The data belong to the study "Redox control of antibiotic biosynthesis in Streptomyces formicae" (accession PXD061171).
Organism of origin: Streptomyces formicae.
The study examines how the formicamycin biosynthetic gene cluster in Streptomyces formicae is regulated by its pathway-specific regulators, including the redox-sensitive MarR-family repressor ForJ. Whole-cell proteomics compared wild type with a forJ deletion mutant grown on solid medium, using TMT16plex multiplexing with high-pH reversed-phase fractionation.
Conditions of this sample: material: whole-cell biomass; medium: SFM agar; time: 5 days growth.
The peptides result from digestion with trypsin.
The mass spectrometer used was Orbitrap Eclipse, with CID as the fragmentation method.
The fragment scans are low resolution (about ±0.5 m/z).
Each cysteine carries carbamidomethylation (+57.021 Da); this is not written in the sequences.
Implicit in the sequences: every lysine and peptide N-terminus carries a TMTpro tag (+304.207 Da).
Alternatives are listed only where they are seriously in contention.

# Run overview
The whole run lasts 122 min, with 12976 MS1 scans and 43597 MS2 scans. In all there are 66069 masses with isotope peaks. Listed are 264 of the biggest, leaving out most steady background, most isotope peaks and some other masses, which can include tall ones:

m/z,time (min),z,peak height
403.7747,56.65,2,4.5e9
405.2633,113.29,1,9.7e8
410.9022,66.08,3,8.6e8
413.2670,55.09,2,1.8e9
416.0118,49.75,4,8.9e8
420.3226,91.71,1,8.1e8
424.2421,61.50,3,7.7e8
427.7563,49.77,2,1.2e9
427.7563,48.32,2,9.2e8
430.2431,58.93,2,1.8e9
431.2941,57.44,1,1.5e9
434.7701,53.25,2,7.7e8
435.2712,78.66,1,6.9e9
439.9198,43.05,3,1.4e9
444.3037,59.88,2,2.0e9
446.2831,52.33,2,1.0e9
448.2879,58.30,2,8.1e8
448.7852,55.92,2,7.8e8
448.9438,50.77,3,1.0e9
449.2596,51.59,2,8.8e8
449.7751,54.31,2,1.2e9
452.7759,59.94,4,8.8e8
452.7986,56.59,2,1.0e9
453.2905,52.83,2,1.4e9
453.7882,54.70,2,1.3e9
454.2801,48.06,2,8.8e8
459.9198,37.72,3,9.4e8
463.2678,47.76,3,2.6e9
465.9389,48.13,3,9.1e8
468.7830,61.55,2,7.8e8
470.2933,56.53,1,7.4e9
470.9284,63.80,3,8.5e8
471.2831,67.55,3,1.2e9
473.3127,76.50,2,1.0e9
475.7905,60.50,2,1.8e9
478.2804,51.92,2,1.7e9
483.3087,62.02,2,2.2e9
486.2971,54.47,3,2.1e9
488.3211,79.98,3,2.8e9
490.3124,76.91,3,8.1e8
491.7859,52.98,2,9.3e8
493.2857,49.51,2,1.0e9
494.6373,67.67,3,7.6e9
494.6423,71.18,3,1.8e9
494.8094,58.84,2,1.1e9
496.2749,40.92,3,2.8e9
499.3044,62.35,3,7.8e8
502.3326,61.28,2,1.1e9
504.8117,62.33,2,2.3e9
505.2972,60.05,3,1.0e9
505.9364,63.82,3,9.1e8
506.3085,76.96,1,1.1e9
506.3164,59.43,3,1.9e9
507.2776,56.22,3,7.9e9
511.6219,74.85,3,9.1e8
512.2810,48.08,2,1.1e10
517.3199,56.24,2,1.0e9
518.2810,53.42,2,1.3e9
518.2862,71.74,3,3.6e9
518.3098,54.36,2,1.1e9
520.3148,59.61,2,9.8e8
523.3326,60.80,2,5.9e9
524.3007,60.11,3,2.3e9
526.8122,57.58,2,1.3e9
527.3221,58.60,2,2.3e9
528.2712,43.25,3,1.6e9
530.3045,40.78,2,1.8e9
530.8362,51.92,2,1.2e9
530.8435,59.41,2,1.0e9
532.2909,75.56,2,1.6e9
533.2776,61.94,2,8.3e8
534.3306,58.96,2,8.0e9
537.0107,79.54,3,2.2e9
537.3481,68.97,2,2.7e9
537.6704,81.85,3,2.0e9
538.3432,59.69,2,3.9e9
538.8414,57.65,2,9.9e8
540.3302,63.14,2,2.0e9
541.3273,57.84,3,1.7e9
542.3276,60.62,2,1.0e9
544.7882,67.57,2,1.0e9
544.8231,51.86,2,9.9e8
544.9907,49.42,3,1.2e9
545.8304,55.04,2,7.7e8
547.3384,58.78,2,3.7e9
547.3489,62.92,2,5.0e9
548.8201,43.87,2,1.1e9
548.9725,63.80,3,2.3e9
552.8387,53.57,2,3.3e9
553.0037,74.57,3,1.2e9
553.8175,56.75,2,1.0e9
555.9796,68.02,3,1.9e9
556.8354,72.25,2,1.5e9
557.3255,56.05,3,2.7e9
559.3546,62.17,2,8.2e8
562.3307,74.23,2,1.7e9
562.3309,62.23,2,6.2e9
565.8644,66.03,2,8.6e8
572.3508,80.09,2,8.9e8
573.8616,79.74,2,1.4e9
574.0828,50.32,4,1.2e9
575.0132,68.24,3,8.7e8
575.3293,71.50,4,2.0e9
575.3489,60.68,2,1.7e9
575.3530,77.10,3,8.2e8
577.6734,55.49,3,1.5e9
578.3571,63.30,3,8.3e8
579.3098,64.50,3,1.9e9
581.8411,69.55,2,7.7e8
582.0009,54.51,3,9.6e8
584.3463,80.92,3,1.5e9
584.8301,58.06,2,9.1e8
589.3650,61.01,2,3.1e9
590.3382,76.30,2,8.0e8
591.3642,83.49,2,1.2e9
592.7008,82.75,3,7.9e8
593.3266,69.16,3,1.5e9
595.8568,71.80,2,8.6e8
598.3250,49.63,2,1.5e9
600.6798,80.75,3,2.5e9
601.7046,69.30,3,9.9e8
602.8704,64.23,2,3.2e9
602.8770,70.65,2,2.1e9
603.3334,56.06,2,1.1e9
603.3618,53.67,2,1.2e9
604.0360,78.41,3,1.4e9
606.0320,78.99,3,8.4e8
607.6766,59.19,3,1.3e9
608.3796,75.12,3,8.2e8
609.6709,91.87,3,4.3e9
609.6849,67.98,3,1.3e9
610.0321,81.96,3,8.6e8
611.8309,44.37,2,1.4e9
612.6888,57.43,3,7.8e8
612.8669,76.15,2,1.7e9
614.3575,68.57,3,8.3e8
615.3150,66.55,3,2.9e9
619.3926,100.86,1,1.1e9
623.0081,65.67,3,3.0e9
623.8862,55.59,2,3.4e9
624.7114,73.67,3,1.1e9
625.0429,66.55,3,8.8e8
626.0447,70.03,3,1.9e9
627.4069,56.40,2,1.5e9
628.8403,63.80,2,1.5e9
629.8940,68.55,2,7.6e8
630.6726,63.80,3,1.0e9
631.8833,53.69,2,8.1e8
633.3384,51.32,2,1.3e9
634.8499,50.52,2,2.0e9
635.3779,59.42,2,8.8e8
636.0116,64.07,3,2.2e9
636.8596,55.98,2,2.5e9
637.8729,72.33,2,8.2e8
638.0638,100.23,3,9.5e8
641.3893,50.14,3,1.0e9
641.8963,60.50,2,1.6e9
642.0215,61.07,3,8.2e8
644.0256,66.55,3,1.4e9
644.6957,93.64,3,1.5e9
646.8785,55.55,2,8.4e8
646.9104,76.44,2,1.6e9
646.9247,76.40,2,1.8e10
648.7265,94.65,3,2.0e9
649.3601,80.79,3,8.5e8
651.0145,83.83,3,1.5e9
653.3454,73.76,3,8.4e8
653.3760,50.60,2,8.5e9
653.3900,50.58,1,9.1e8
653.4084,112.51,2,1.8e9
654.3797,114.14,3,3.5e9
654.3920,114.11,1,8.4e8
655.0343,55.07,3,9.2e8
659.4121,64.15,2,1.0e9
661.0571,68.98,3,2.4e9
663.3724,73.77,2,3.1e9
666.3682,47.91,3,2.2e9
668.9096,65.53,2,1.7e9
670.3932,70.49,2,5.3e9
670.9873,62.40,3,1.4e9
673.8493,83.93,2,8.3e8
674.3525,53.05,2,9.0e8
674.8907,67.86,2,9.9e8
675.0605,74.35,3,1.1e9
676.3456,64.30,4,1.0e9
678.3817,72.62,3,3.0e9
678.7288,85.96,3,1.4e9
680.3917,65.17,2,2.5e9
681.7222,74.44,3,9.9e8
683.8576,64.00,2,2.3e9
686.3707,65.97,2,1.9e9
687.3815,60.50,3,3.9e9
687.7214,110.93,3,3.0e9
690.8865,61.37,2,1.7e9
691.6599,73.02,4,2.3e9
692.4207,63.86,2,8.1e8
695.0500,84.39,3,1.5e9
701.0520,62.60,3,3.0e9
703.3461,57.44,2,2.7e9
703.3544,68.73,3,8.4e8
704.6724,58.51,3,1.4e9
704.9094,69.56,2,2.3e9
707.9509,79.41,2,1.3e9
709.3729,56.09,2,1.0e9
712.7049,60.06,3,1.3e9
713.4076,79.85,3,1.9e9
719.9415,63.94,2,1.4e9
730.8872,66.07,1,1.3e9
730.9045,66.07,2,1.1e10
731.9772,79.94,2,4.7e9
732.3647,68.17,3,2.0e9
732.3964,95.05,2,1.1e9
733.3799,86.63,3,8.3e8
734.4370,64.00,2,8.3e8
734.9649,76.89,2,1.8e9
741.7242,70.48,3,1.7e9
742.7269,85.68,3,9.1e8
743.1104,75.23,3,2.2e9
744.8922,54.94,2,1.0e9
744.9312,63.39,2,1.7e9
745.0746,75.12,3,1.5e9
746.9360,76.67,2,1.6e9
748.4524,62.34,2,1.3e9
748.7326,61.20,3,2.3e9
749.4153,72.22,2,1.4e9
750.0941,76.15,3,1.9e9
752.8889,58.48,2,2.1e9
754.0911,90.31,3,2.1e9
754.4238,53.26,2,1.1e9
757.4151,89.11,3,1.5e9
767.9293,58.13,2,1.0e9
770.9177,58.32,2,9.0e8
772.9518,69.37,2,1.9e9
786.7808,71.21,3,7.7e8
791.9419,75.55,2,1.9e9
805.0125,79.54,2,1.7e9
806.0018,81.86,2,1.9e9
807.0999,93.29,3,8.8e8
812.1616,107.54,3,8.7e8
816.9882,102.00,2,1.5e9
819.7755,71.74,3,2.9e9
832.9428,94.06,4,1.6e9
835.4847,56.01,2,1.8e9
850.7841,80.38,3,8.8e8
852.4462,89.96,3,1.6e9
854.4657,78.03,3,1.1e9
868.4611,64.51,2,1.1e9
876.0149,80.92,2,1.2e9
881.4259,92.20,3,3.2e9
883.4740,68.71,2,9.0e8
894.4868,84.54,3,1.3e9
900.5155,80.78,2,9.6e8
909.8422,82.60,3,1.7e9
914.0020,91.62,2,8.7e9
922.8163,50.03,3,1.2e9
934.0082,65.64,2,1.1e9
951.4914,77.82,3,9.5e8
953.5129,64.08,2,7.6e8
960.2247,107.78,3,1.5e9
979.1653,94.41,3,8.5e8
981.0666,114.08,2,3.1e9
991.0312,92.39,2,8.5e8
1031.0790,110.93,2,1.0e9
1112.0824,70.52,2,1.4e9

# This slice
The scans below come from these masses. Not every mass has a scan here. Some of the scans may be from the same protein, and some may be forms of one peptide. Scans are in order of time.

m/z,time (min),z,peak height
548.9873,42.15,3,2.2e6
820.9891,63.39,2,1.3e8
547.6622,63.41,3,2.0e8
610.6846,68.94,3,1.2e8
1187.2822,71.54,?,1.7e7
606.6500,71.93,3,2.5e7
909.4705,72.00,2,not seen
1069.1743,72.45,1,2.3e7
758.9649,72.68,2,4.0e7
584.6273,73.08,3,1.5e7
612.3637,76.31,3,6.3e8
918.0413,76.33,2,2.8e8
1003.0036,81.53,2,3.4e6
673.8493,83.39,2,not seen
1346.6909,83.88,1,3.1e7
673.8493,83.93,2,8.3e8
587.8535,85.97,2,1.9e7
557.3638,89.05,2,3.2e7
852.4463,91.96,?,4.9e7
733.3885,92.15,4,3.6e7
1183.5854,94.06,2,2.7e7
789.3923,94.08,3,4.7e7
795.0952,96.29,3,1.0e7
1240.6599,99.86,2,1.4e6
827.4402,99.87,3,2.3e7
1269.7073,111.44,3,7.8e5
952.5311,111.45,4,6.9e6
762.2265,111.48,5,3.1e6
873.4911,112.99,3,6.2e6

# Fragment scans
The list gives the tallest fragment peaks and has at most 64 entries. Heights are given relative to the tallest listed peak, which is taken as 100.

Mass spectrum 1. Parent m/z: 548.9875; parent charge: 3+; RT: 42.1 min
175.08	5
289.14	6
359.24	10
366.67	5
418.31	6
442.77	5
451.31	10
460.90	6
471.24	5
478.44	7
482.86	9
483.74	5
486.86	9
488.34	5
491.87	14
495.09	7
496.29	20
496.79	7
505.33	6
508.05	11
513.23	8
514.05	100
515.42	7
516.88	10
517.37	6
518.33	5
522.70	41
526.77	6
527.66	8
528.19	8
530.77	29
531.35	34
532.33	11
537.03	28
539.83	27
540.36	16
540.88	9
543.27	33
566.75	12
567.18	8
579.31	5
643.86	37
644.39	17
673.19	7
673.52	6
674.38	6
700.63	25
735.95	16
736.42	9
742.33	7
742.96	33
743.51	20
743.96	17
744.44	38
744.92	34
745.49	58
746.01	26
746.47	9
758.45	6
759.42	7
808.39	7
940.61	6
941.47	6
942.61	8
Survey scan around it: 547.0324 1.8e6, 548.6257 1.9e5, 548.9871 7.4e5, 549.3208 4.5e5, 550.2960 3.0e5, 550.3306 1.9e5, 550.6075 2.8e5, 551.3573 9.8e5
Ranking:
1. RVVNQAGGAEIAR	high
Protein: Tellurium resistance protein TerD (KY5_2444c, A0A291Q782)
Assigned peaks:
- y1, 175.08
- y3, 359.24
- b5^2+, 451.31
- y4-17, 471.24
- b6^2+, 486.86
- y4, 488.34
- b7^2+, 515.42
- b9^2+, 579.31
- b10^2+, 643.86
- y7, 673.52
- b11^2+, 700.63
- b12^2+, 735.95
- y8, 744.44

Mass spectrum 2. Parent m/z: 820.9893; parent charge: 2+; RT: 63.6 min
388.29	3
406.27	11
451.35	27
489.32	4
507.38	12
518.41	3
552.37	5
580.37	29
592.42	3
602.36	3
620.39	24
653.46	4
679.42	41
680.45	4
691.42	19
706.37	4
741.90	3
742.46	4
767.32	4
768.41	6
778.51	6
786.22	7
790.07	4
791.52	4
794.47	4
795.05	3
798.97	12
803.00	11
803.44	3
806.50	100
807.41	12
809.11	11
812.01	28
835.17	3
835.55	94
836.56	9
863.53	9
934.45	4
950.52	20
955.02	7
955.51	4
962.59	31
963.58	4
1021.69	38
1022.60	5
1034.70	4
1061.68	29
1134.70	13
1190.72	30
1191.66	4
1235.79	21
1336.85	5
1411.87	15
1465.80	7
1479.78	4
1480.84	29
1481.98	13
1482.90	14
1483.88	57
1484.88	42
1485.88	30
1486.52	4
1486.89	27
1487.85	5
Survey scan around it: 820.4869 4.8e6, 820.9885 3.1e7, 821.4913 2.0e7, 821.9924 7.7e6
Ranking:
1. TTIADGVVEK	high
Protein: Asp23/Gls24 family envelope stress response protein (J4032_25265, A0ABY3WSQ7)
Assigned peaks:
- b1, 406.27
- y1, 451.35
- b2-18, 489.32
- b2, 507.38
- y2, 580.37
- a3, 592.42
- b3-18, 602.36
- b3, 620.39
- y3, 679.42
- y3 13C, 680.45
- b4, 691.42
- y4, 778.51
- b5, 806.50
- b5 13C, 807.41
- p-18^2+, 812.01
- y5, 835.55
- y5 13C, 836.56
- b6, 863.53
- y6, 950.52
- b7, 962.59
- b7 13C, 963.58
- y7, 1021.69
- y7 13C, 1022.60
- b8, 1061.68
- y8, 1134.70
- b9, 1190.72
- b9 13C, 1191.66
- y9, 1235.79

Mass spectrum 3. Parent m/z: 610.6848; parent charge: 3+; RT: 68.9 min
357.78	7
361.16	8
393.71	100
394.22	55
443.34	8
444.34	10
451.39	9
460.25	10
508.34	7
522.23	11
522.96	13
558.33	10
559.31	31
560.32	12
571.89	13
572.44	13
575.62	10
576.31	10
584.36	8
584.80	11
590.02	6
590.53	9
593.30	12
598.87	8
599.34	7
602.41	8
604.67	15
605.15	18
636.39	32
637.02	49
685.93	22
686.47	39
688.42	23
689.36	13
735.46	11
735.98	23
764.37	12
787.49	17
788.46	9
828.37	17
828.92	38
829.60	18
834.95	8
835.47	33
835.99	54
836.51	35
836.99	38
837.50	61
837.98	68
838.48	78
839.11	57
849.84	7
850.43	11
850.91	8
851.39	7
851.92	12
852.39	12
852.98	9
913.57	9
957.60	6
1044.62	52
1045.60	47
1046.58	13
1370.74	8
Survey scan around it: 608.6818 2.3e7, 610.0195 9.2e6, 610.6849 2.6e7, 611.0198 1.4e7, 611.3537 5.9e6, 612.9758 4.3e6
Ranking:
1. RPLDSGLVEVVGER	high
Protein: Mycothiol-dependent maleylpyruvate isomerase metal-binding domain-containing protein (KY5_5801, A0A291QGI3)
Assigned peaks:
- y3, 361.16
- y7^2+, 394.22
- y4-17, 443.34
- y4, 460.25
- b7^2+, 522.23
- b2, 558.33
- y5, 559.31
- y5 13C, 560.32
- b9^2+, 636.39
- y12^2+, 637.02
- y6, 688.42
- y6 13C, 689.36
- b11^2+, 735.46
- b12^2+, 764.37
- y7, 787.49
- y7 13C, 788.46
- b13^2+, 828.92
- b6-17, 913.57
- y9, 957.60
- y10, 1044.62
- b10, 1370.74

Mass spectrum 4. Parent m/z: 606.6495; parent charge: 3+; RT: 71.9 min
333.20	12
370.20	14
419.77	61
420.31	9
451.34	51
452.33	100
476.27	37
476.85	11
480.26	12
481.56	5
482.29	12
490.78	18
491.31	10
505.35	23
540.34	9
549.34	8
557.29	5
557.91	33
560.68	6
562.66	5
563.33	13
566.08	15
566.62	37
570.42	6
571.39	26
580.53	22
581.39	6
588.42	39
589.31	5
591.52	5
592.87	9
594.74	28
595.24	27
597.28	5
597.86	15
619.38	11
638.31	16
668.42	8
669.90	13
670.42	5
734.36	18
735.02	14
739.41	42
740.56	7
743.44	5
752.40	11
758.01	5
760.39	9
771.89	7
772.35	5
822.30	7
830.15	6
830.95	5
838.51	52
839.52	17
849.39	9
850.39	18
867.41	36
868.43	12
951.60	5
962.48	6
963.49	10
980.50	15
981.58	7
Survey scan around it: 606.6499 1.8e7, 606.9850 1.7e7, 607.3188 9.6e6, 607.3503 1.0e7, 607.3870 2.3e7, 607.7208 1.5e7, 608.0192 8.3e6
Ranking:
1. YAEAVIDNGTFGTR	high
Protein: Polyribonucleotide nucleotidyltransferase (pnp, A0A291QHG1)
Assigned peaks:
- y3, 333.20
- b5^2+, 419.77
- b6^2+, 476.27
- y4, 480.26
- y9^2+, 490.78
- y10^2+, 540.34
- y5-18, 563.33
- b9^2+, 619.38
- y6, 638.31
- b3, 668.42
- b10^2+, 669.90
- b11-18^2+ or y7-18, 734.36
- b4, 739.41
- b4 13C, 740.56
- b11^2+, 743.44
- y7, 752.40
- b12^2+, 771.89
- b5, 838.51
- b5 13C, 839.52
- y8-18, 849.39
- y8-17, 850.39
- y8, 867.41
- y8 13C, 868.43
- b6, 951.60
- y9-18, 962.48
- y9-17, 963.49
- y9, 980.50
- y9 13C, 981.58

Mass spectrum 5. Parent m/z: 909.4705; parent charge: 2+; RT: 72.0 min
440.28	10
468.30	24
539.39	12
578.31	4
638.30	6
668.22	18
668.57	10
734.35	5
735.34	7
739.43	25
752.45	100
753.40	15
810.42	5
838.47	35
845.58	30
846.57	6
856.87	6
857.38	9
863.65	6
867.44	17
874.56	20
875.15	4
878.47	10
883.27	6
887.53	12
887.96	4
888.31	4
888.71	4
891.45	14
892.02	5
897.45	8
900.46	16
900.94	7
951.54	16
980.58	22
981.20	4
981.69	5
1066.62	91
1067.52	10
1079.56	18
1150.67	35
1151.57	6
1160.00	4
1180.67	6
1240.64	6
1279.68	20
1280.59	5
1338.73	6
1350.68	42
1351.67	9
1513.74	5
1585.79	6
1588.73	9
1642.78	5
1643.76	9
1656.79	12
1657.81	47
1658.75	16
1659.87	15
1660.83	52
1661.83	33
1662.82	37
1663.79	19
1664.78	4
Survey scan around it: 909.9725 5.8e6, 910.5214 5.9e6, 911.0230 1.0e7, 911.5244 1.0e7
Same neutral mass as scan 4, at another charge and at about the same time. Shared peaks include that scan's b3, b4, b5, b6, y6, y7, y8 and y9.
Ranking:
1. YAEAVIDNGTFGTR	high
Protein: Polyribonucleotide nucleotidyltransferase (pnp, A0A291QHG1)
Assigned peaks:
- a1, 440.28
- b1, 468.30
- b2, 539.39
- y6, 638.30
- b3, 668.57
- y7-18, 734.35
- y7-17, 735.34
- b4, 739.43
- y7, 752.45
- y7 13C, 753.40
- a5, 810.42
- b5, 838.47
- y8, 867.44
- p-18^2+, 900.46
- b6, 951.54
- y9, 980.58
- b7, 1066.62
- b7 13C, 1067.52
- y10, 1079.56
- y11, 1150.67
- y11 13C, 1151.57
- b8, 1180.67
- y12, 1279.68
- y12 13C, 1280.59
- b10, 1338.73
- y13, 1350.68
- y13 13C, 1351.67
- b13, 1643.76

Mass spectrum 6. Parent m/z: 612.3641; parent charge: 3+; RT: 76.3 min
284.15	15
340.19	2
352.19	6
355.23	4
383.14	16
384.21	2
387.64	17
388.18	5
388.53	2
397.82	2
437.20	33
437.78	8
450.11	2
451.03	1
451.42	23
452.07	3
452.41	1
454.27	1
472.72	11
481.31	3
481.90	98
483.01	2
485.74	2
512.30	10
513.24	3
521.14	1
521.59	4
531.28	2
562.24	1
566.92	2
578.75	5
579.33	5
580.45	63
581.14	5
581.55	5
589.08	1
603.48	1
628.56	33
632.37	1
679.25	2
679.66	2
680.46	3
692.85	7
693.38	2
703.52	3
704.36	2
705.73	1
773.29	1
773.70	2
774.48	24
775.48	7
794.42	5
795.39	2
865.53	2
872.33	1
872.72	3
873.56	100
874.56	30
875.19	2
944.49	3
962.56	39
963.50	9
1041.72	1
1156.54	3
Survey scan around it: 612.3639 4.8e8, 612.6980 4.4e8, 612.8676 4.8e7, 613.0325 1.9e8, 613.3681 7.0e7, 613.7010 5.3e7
Ranking:
1. VDLAAVPADVEK	high
Protein: Tellurium resistance protein TerD (KY5_2444c, A0A291Q782)
Assigned peaks:
- y3^2+, 340.19
- b5^2+, 387.64
- y4^2+, 397.82
- b6^2+, 437.20
- y1, 451.42
- y6-18^2+, 472.72
- y6^2+, 481.90
- b8-18^2+, 512.30
- y7^2+, 531.28
- y8^2+, 566.92
- b9^2+, 578.75
- y2, 580.45
- b10^2+, 628.56
- b3, 632.37
- b11^2+, 692.85
- b4, 703.52
- b5, 774.48
- b5 13C, 775.48
- y4, 794.42
- y4 13C, 795.39
- y5, 865.53
- b6, 873.56
- b6 13C, 874.56
- y6, 962.56
- y6 13C, 963.50
- b9, 1156.54

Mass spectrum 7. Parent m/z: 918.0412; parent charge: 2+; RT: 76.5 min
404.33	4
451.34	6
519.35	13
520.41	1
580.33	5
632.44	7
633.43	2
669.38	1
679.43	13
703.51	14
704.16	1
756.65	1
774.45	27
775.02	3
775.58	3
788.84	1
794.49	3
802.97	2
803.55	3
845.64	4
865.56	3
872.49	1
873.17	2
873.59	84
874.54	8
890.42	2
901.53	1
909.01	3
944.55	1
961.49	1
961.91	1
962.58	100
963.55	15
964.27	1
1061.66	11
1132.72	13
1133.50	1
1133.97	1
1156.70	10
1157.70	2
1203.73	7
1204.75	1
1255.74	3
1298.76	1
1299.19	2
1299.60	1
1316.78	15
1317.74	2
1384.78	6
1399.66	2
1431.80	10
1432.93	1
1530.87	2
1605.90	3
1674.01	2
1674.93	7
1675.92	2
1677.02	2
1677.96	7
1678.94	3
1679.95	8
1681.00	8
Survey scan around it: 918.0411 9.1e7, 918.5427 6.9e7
Same neutral mass as scan 6, at another charge and at about the same time. Shared peaks include scan 6's b5, b6, b9, y1, y2, y4, y5 and y6.
Ranking:
1. VDLAAVPADVEK	high
Protein: Tellurium resistance protein TerD (KY5_2444c, A0A291Q782)
Assigned peaks:
- b1, 404.33
- y1, 451.34
- b2, 519.35
- b2 13C, 520.41
- y2, 580.33
- b3, 632.44
- b3 13C, 633.43
- y3, 679.43
- b4, 703.51
- b5, 774.45
- y4, 794.49
- a6, 845.64
- y5, 865.56
- b6, 873.59
- b6 13C, 874.54
- p-18^2+, 909.01
- y6, 962.58
- y6 13C, 963.55
- y7, 1061.66
- y8, 1132.72
- b9, 1156.70
- b9 13C, 1157.70
- y9, 1203.73
- y9 13C, 1204.75
- b10, 1255.74
- y10, 1316.78
- y10 13C, 1317.74
- b11, 1384.78
- y11, 1431.80
- y11 13C, 1432.93

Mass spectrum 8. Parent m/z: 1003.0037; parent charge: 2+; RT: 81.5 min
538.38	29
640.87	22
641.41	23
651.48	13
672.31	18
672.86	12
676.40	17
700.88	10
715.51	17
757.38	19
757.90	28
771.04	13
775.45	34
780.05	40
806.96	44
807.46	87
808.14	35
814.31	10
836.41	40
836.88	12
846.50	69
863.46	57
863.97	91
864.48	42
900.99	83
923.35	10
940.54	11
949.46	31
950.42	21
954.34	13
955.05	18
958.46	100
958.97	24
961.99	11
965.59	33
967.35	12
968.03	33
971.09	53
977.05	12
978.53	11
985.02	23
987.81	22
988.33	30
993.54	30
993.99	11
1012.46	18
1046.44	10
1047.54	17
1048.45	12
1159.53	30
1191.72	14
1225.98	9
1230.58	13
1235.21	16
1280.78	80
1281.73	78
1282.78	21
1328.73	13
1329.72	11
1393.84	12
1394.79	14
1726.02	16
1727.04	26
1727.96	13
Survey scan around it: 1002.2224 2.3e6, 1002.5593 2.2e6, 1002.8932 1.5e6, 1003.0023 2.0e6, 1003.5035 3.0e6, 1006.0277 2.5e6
Ranking:
1. GQWVAFPTHTELEDA	high
Protein: Polyribonucleotide nucleotidyltransferase (pnp, A0A291QHG1)
Assigned peaks:
- b3, 676.40
- b10^2+, 715.51
- b4-18, 757.38
- b4, 775.45
- b11^2+, 780.05
- y7, 814.31
- b12^2+, 836.41
- b5, 846.50
- b13^2+, 900.99
- b14^2+, 958.46
- a6, 965.59
- b6, 993.54
- p-18^2+, 993.99
- y9, 1012.46
- y10, 1159.53
- b8, 1191.72
- y11, 1230.58
- b9, 1328.73

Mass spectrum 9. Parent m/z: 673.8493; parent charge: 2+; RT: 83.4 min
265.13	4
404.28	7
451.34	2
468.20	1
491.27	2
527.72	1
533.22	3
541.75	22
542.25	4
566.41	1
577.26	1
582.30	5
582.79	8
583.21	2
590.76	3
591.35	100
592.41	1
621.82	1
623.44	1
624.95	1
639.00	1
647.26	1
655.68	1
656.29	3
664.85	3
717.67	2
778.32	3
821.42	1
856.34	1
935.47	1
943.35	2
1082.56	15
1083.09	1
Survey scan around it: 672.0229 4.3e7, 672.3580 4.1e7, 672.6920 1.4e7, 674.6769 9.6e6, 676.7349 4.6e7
Ranking:
1. VSSDQNFVF	fairly high
Protein: Tellurium resistance protein TerD (KY5_2444c, A0A291Q782)
Assigned peaks:
- y2, 265.13
- b1, 404.28
- p-18^2+, 664.85
- b5, 821.42
- b6, 935.47
- y8, 943.35
- b7, 1082.56

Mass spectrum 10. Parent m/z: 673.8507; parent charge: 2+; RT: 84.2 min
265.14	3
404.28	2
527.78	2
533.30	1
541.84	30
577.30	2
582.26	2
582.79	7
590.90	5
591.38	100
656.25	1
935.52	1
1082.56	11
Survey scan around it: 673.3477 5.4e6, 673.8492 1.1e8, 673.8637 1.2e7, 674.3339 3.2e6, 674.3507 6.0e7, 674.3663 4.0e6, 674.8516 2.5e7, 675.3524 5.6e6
Same precursor as scan 9. The peaks in common include that scan's b1, b6, b7 and y2.
Ranking:
1. VSSDQNFVF	fairly high
Protein: Tellurium resistance protein TerD (KY5_2444c, A0A291Q782)
Assigned peaks:
- y2, 265.14
- b1, 404.28
- b6, 935.52
- b7, 1082.56

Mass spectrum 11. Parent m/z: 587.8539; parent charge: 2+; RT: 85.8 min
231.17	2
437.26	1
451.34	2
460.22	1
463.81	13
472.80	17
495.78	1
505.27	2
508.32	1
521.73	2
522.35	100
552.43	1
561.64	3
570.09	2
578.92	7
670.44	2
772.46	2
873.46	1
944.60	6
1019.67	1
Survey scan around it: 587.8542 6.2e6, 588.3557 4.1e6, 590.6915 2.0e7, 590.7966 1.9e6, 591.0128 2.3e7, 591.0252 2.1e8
Ranking:
1. EAPGLTAVL	fairly high
Protein: Tellurium resistance protein TerD (KY5_2444c, A0A291Q782)
Assigned peaks:
- y2, 231.17
- b7^2+, 472.80
- b2, 505.27
- p-18^2+, 578.92
- b5, 772.46
- b6, 873.46
- b7, 944.60

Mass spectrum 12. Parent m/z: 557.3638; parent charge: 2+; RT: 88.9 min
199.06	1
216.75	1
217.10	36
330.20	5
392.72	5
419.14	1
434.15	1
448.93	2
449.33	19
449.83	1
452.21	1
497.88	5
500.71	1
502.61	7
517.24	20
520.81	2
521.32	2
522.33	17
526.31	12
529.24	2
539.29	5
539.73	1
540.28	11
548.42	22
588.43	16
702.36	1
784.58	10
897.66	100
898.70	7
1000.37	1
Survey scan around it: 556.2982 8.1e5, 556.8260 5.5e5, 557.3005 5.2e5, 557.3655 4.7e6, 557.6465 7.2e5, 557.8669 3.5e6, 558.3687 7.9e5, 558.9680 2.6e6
Ranking:
1. AIVPVLPT	medium
Protein: Polyribonucleotide nucleotidyltransferase (pnp, A0A291QHG1), if the peptide is right
Assigned peaks:
- y2, 217.10
- y3, 330.20
- y5, 526.31
- p-18^2+, 548.42
- b3, 588.43
- b5, 784.58
- b6, 897.66
- b6 13C, 898.70

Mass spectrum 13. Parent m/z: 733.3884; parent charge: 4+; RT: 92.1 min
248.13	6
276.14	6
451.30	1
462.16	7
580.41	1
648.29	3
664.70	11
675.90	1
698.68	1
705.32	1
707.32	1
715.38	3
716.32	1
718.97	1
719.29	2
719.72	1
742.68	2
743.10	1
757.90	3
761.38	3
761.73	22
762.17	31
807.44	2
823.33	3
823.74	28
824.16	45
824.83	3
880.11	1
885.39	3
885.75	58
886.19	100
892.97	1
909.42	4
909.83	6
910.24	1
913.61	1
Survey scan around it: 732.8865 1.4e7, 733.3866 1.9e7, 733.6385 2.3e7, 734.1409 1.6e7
Ranking: unidentified

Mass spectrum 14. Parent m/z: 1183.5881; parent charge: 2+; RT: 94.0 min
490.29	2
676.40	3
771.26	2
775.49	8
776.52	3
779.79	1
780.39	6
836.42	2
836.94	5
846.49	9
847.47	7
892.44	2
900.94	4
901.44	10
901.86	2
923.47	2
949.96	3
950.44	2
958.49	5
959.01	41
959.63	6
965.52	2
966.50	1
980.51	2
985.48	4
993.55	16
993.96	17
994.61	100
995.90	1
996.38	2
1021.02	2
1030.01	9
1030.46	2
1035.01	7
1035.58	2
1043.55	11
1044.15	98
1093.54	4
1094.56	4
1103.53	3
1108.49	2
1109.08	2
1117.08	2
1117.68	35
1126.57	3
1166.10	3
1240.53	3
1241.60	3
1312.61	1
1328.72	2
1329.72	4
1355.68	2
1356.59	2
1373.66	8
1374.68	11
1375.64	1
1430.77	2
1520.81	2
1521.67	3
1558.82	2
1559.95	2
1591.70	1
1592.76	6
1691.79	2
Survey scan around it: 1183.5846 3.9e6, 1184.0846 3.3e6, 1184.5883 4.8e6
Compared with scan 8, the neutral mass is about 361.17 Da heavier. The peaks in common include scan 8's b3, b4, b5, b6, b9, b12^2+, b13^2+ and b14^2+. Moved by the same mass: scan 8's y9 to 1373.66 (y12 here).
Ranking:
1. GQWVAFPTHTELEDAVFD	high
Protein: Polyribonucleotide nucleotidyltransferase (pnp, A0A291QHG1)
Assigned peaks:
- b3, 676.40
- b4, 775.49
- b4 13C, 776.52
- b12^2+, 836.42
- b5, 846.49
- b13^2+, 901.44
- b14^2+, 958.49
- b6, 993.55
- y17-18^2+ or b15^2+, 993.96
- b16^2+, 1043.55
- b9, 1328.72
- y12, 1373.66
- b11, 1558.82
- b11 13C, 1559.95

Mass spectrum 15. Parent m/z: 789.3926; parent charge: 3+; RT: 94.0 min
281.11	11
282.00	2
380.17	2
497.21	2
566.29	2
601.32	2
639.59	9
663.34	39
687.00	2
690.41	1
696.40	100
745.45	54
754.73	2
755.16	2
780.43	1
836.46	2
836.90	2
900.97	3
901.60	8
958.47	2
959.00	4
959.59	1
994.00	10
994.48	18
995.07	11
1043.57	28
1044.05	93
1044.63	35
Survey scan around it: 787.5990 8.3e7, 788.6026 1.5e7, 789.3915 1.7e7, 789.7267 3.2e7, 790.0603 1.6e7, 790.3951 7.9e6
The same neutral mass as scan 14, at another charge and at about the same time. Recurring here: scan 14's b12^2+, b13^2+ and b16^2+.
Ranking:
1. GQWVAFPTHTELEDAVFD	fairly high
Protein: Polyribonucleotide nucleotidyltransferase (pnp, A0A291QHG1)
Assigned peaks:
- y2, 281.11
- b12^2+, 836.46
- b13^2+, 900.97
- b15^2+ or y17-18^2+, 994.00
- b16^2+, 1043.57

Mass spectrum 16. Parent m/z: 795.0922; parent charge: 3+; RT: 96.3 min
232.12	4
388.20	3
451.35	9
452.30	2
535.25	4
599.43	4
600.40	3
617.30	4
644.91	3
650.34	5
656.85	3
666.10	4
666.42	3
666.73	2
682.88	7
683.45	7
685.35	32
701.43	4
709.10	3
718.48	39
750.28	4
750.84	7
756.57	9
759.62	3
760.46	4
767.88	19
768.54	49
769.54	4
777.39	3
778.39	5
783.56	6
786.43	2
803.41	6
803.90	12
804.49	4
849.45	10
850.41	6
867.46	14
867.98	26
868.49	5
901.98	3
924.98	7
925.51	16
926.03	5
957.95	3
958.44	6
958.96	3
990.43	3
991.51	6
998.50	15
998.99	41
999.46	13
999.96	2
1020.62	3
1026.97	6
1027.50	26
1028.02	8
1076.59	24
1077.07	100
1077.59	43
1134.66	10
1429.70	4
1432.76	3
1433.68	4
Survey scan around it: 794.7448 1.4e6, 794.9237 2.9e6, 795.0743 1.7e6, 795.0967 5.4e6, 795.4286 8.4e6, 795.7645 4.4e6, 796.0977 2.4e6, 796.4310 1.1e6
Ranking:
1. AVGQGYASGLRGIAQDFGVNV	high
Protein: Tellurium resistance protein TerD (KY5_2444c, A0A291Q782)
Assigned peaks:
- y2, 232.12
- y4, 388.20
- y5, 535.25
- y12^2+, 644.91
- y6, 650.34
- b11^2+, 682.88
- y7-18, 760.46
- b13^2+, 767.88
- y7, 778.39
- b14^2+, 803.90
- y8, 849.45
- y8 13C, 850.41
- b15^2+, 867.98
- b16^2+, 924.98
- b17^2+, 998.99
- b8-18, 1020.62
- b18^2+, 1027.50
- b19^2+, 1077.07
- b9-18, 1077.59
- y14, 1432.76
- y14 13C, 1433.68

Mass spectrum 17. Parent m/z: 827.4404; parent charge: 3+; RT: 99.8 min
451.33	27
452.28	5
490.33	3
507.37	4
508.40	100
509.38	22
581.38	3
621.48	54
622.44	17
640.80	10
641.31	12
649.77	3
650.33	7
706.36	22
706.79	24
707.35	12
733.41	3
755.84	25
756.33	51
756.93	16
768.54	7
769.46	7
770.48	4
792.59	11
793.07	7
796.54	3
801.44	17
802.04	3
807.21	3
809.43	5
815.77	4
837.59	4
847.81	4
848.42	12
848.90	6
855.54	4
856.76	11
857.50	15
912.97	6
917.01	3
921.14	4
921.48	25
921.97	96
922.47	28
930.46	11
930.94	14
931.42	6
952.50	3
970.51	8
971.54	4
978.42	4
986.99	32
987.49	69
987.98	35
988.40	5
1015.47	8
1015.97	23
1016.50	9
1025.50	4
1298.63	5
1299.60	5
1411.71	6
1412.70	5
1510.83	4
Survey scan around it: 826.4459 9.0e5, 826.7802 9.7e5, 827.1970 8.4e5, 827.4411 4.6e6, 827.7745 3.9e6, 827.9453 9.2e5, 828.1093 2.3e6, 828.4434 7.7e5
Ranking:
1. ELGEEYDSALVDSFLGK	high
Protein: Integral membrane protein (KY5_3272, A0A291Q916)
Assigned peaks:
- y1, 451.33
- y1 13C, 452.28
- y2-18, 490.33
- y2, 508.40
- y2 13C, 509.38
- y3, 621.48
- y3 13C, 622.44
- b9-18^2+, 640.80
- b9^2+, 649.77
- b10^2+, 706.79
- b4, 733.41
- b11^2+, 756.33
- y4, 768.54
- y5-18, 837.59
- y5, 855.54
- b13^2+, 856.76
- b14-18^2+, 921.48
- y6-18, 952.50
- y6, 970.51
- y6 13C, 971.54
- b15^2+, 986.99
- b6, 1025.50
- b9, 1298.63
- b10, 1411.71
- b10 13C, 1412.70
- b11, 1510.83

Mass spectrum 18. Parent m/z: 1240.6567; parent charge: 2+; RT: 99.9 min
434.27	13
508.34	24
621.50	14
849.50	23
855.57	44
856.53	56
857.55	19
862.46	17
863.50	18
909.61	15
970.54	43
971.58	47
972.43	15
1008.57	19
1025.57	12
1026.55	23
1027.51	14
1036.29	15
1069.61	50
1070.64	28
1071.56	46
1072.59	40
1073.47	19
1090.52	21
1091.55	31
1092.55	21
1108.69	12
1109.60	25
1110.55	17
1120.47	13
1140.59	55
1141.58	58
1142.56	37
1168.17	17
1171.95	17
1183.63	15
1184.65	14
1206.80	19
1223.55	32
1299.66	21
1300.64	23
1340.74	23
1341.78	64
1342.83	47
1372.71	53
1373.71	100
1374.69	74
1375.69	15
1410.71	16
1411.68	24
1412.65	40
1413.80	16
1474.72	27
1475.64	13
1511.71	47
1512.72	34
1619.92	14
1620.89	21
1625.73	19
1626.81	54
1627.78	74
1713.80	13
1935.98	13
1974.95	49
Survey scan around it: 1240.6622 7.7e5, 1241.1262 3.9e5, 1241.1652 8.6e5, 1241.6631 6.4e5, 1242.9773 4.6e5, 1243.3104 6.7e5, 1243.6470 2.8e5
The same neutral mass as scan 17, at another charge and at about the same time. Recurring here: scan 17's b6, b10, y2, y3, y5 and y6.
Ranking:
1. ELGEEYDSALVDSFLGK	fairly high
Protein: Integral membrane protein (KY5_3272, A0A291Q916)
Assigned peaks:
- b1, 434.27
- y2, 508.34
- y3, 621.50
- y5, 855.57
- b5, 862.46
- y6, 970.54
- b6, 1025.57
- y7, 1069.61
- y7 13C, 1070.64
- b7, 1140.59
- y10, 1340.74
- b10, 1411.68
- b12, 1625.73

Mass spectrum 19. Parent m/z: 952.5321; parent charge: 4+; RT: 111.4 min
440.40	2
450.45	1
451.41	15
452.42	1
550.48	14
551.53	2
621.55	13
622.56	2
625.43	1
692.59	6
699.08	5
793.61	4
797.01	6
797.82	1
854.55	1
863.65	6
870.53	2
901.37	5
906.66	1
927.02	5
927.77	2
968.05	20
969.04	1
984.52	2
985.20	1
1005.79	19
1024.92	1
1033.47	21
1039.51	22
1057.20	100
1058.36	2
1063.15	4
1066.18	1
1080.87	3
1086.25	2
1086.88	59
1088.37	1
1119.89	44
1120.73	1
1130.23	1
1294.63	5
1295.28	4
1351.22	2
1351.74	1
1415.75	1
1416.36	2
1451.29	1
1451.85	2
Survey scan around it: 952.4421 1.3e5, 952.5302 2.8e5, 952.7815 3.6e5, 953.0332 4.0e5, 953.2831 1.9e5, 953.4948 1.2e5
Ranking:
1. AAKPTGDFPVFLDYQDDVLEALTAAVK	high
Protein: Polyribonucleotide nucleotidyltransferase (pnp, A0A291QHG1)
Assigned peaks:
- y1, 451.41
- y1 13C, 452.42
- y2, 550.48
- y2 13C, 551.53
- y3, 621.55
- y3 13C, 622.56
- y4, 692.59
- b8^2+, 699.08
- y5, 793.61
- b10^2+, 797.01
- b11^2+, 870.53
- b12^2+, 927.02
- b13^2+, 984.52
- b14-18^2+, 1057.20
- b18^2+, 1294.63

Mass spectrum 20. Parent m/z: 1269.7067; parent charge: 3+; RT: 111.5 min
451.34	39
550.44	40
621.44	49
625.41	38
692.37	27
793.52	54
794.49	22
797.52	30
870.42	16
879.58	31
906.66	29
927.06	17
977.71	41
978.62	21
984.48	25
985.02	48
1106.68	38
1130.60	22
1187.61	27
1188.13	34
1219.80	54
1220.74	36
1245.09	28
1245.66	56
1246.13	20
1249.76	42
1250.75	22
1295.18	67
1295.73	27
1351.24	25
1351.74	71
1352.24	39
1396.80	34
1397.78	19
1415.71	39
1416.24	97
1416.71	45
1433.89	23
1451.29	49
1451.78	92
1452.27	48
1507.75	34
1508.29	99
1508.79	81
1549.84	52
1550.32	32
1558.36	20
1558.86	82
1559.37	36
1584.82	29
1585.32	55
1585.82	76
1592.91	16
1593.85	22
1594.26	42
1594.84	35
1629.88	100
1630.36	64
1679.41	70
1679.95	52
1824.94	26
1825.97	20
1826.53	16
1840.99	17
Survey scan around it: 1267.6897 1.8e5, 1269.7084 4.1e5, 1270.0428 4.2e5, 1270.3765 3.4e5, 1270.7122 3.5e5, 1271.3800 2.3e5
Same neutral mass as scan 19, in a different charge state and at about the same time. The peaks in common include that scan's b11^2+, b12^2+, b13^2+, y1, y2, y3, y4 and y5.
Ranking:
1. AAKPTGDFPVFLDYQDDVLEALTAAVK	high
Protein: Polyribonucleotide nucleotidyltransferase (pnp, A0A291QHG1)
Assigned peaks:
- y1, 451.34
- y2, 550.44
- y3, 621.44
- b7^2+, 625.41
- y4, 692.37
- y5, 793.52
- y5 13C, 794.49
- b11^2+, 870.42
- b3, 879.58
- y6, 906.66
- b12^2+, 927.06
- y7, 977.71
- y7 13C, 978.62
- b13^2+, 985.02
- y8, 1106.68
- b15^2+, 1130.60
- b16^2+, 1188.13
- y9, 1219.80
- y9 13C, 1220.74
- b17^2+, 1245.09
- b7, 1249.76
- b7 13C, 1250.75
- b18^2+, 1295.18
- b19^2+, 1351.24
- b8, 1396.80
- b8 13C, 1397.78
- b20^2+, 1415.71
- y23^2+, 1416.71
- y11, 1433.89
- b21^2+, 1451.29
- b22^2+, 1508.29
- b23^2+, 1558.36
- b24-18^2+, 1584.82
- b10, 1592.91
- b24^2+, 1594.26

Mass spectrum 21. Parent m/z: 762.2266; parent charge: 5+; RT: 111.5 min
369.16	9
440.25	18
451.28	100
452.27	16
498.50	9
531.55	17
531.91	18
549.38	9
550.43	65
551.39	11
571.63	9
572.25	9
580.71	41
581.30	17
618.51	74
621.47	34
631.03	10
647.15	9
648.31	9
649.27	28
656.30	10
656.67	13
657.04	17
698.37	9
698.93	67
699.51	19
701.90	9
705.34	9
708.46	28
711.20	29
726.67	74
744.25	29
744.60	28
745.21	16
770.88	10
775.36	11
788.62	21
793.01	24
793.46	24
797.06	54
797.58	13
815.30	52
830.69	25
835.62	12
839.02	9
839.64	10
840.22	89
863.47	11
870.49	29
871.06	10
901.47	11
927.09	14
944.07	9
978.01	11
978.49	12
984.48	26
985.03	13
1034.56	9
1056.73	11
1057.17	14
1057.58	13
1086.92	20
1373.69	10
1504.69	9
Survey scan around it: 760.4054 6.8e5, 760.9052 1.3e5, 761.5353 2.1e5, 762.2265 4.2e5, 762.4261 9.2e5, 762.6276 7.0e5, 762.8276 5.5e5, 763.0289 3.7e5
Same neutral mass as scan 20, in a different charge state and at about the same time. The peaks in common include that scan's b11^2+, b12^2+, y1, y2, y3 and y5.
Ranking:
1. AAKPTGDFPVFLDYQDDVLEALTAAVK	high
Protein: Polyribonucleotide nucleotidyltransferase (pnp, A0A291QHG1)
Assigned peaks:
- b3^2+, 440.25
- y1, 451.28
- y1 13C, 452.27
- y2, 550.43
- y2 13C, 551.39
- y3, 621.47
- b8^2+, 698.93
- y5, 793.46
- b10^2+, 797.06
- y13^2+, 839.02
- b11^2+, 870.49
- b12^2+, 927.09
- y15^2+, 978.49
- b13^2+, 984.48
- y16^2+, 1034.56
- b14-18^2+, 1057.17

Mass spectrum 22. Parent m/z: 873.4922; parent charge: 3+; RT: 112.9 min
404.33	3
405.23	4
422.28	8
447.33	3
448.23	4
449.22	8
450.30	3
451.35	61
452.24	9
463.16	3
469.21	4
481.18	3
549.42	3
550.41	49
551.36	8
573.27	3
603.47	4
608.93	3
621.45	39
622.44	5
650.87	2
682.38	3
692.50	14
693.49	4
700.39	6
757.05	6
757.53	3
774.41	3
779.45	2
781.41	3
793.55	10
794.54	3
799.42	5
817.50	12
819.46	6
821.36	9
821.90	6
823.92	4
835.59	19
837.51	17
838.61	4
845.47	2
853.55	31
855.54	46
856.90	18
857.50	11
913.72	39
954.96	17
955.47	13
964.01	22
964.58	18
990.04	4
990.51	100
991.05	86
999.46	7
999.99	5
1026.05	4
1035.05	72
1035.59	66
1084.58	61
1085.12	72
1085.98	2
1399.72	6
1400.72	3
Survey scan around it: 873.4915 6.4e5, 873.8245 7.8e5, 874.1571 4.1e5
Against scan 21, this peptide measures about 1188.64 Da lighter. Recurring here: scan 21's y1, y2, y3 and y5.
Ranking:
1. VFLDYQDDVLEALTAAVK	high
Protein: Polyribonucleotide nucleotidyltransferase (pnp, A0A291QHG1)
Assigned peaks:
- b1, 404.33
- y1, 451.35
- y1 13C, 452.24
- y2, 550.41
- y3-18, 603.47
- y3, 621.45
- y3 13C, 622.44
- y4, 692.50
- y4 13C, 693.49
- b9^2+, 700.39
- b10^2+, 757.05
- b4, 779.45
- y5, 793.55
- y5 13C, 794.54
- b11^2+, 821.36
- b12^2+, 856.90
- b13^2+, 913.72
- b14-18^2+, 954.96
- b14^2+, 964.01
- b15-18^2+, 990.51
- b15^2+, 999.46
- b16^2+ or y16^2+, 1035.05
- b17^2+, 1084.58
- b9, 1399.72
- b9 13C, 1400.72

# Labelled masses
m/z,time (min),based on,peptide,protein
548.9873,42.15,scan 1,RVVNQAGGAEIAR,Tellurium resistance protein TerD (A0A291Q782)
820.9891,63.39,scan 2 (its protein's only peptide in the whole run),TTIADGVVEK,Asp23/Gls24 family envelope stress response protein (A0ABY3WSQ7) (rests on one peptide)
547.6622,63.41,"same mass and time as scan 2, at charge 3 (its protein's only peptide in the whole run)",TTIADGVVEK,Asp23/Gls24 family envelope stress response protein (A0ABY3WSQ7) (rests on one peptide)
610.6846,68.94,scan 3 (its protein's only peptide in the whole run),RPLDSGLVEVVGER,Mycothiol-dependent maleylpyruvate isomerase metal-binding domain-containing protein (A0A291QGI3) (rests on one peptide)
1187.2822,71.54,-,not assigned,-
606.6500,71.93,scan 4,YAEAVIDNGTFGTR,pnp
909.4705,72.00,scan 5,YAEAVIDNGTFGTR,pnp
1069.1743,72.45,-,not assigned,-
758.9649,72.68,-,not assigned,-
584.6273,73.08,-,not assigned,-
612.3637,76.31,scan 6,VDLAAVPADVEK,Tellurium resistance protein TerD (A0A291Q782)
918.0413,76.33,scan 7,VDLAAVPADVEK,Tellurium resistance protein TerD (A0A291Q782)
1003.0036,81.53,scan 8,GQWVAFPTHTELEDA,pnp
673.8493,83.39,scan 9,VSSDQNFVF,Tellurium resistance protein TerD (A0A291Q782)
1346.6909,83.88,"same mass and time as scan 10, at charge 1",VSSDQNFVF,Tellurium resistance protein TerD (A0A291Q782)
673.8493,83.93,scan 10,VSSDQNFVF,Tellurium resistance protein TerD (A0A291Q782)
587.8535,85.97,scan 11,EAPGLTAVL,Tellurium resistance protein TerD (A0A291Q782)
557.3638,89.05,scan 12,AIVPVLPT (uncertain),"pnp, if the peptide is right"
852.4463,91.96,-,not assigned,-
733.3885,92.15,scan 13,not assigned,-
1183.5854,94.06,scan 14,GQWVAFPTHTELEDAVFD,pnp
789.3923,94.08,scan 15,GQWVAFPTHTELEDAVFD,pnp
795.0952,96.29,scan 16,AVGQGYASGLRGIAQDFGVNV,Tellurium resistance protein TerD (A0A291Q782)
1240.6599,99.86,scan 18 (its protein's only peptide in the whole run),ELGEEYDSALVDSFLGK,Integral membrane protein (A0A291Q916) (rests on one peptide)
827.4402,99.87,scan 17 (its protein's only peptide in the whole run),ELGEEYDSALVDSFLGK,Integral membrane protein (A0A291Q916) (rests on one peptide)
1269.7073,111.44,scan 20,AAKPTGDFPVFLDYQDDVLEALTAAVK,pnp
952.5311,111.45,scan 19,AAKPTGDFPVFLDYQDDVLEALTAAVK,pnp
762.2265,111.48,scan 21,AAKPTGDFPVFLDYQDDVLEALTAAVK,pnp
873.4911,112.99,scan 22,VFLDYQDDVLEALTAAVK,pnp

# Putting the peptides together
- Scans 1, 6, 7, 9, 10, 11 and 16: 5 peptides of Tellurium resistance protein TerD (KY5_2444c, A0A291Q782). These scans cover residues 16-24, 54-62, 93-104, 130-142 and 171-191 of its 191 residues.
- Scans 4, 5, 8, 14, 15, 19, 20, 21 and 22: 5 peptides of Polyribonucleotide nucleotidyltransferase (pnp, A0A291QHG1). These scans cover residues 7-20, 166-183 and 250-276 of its 738 residues. Scan 12 may belong here too.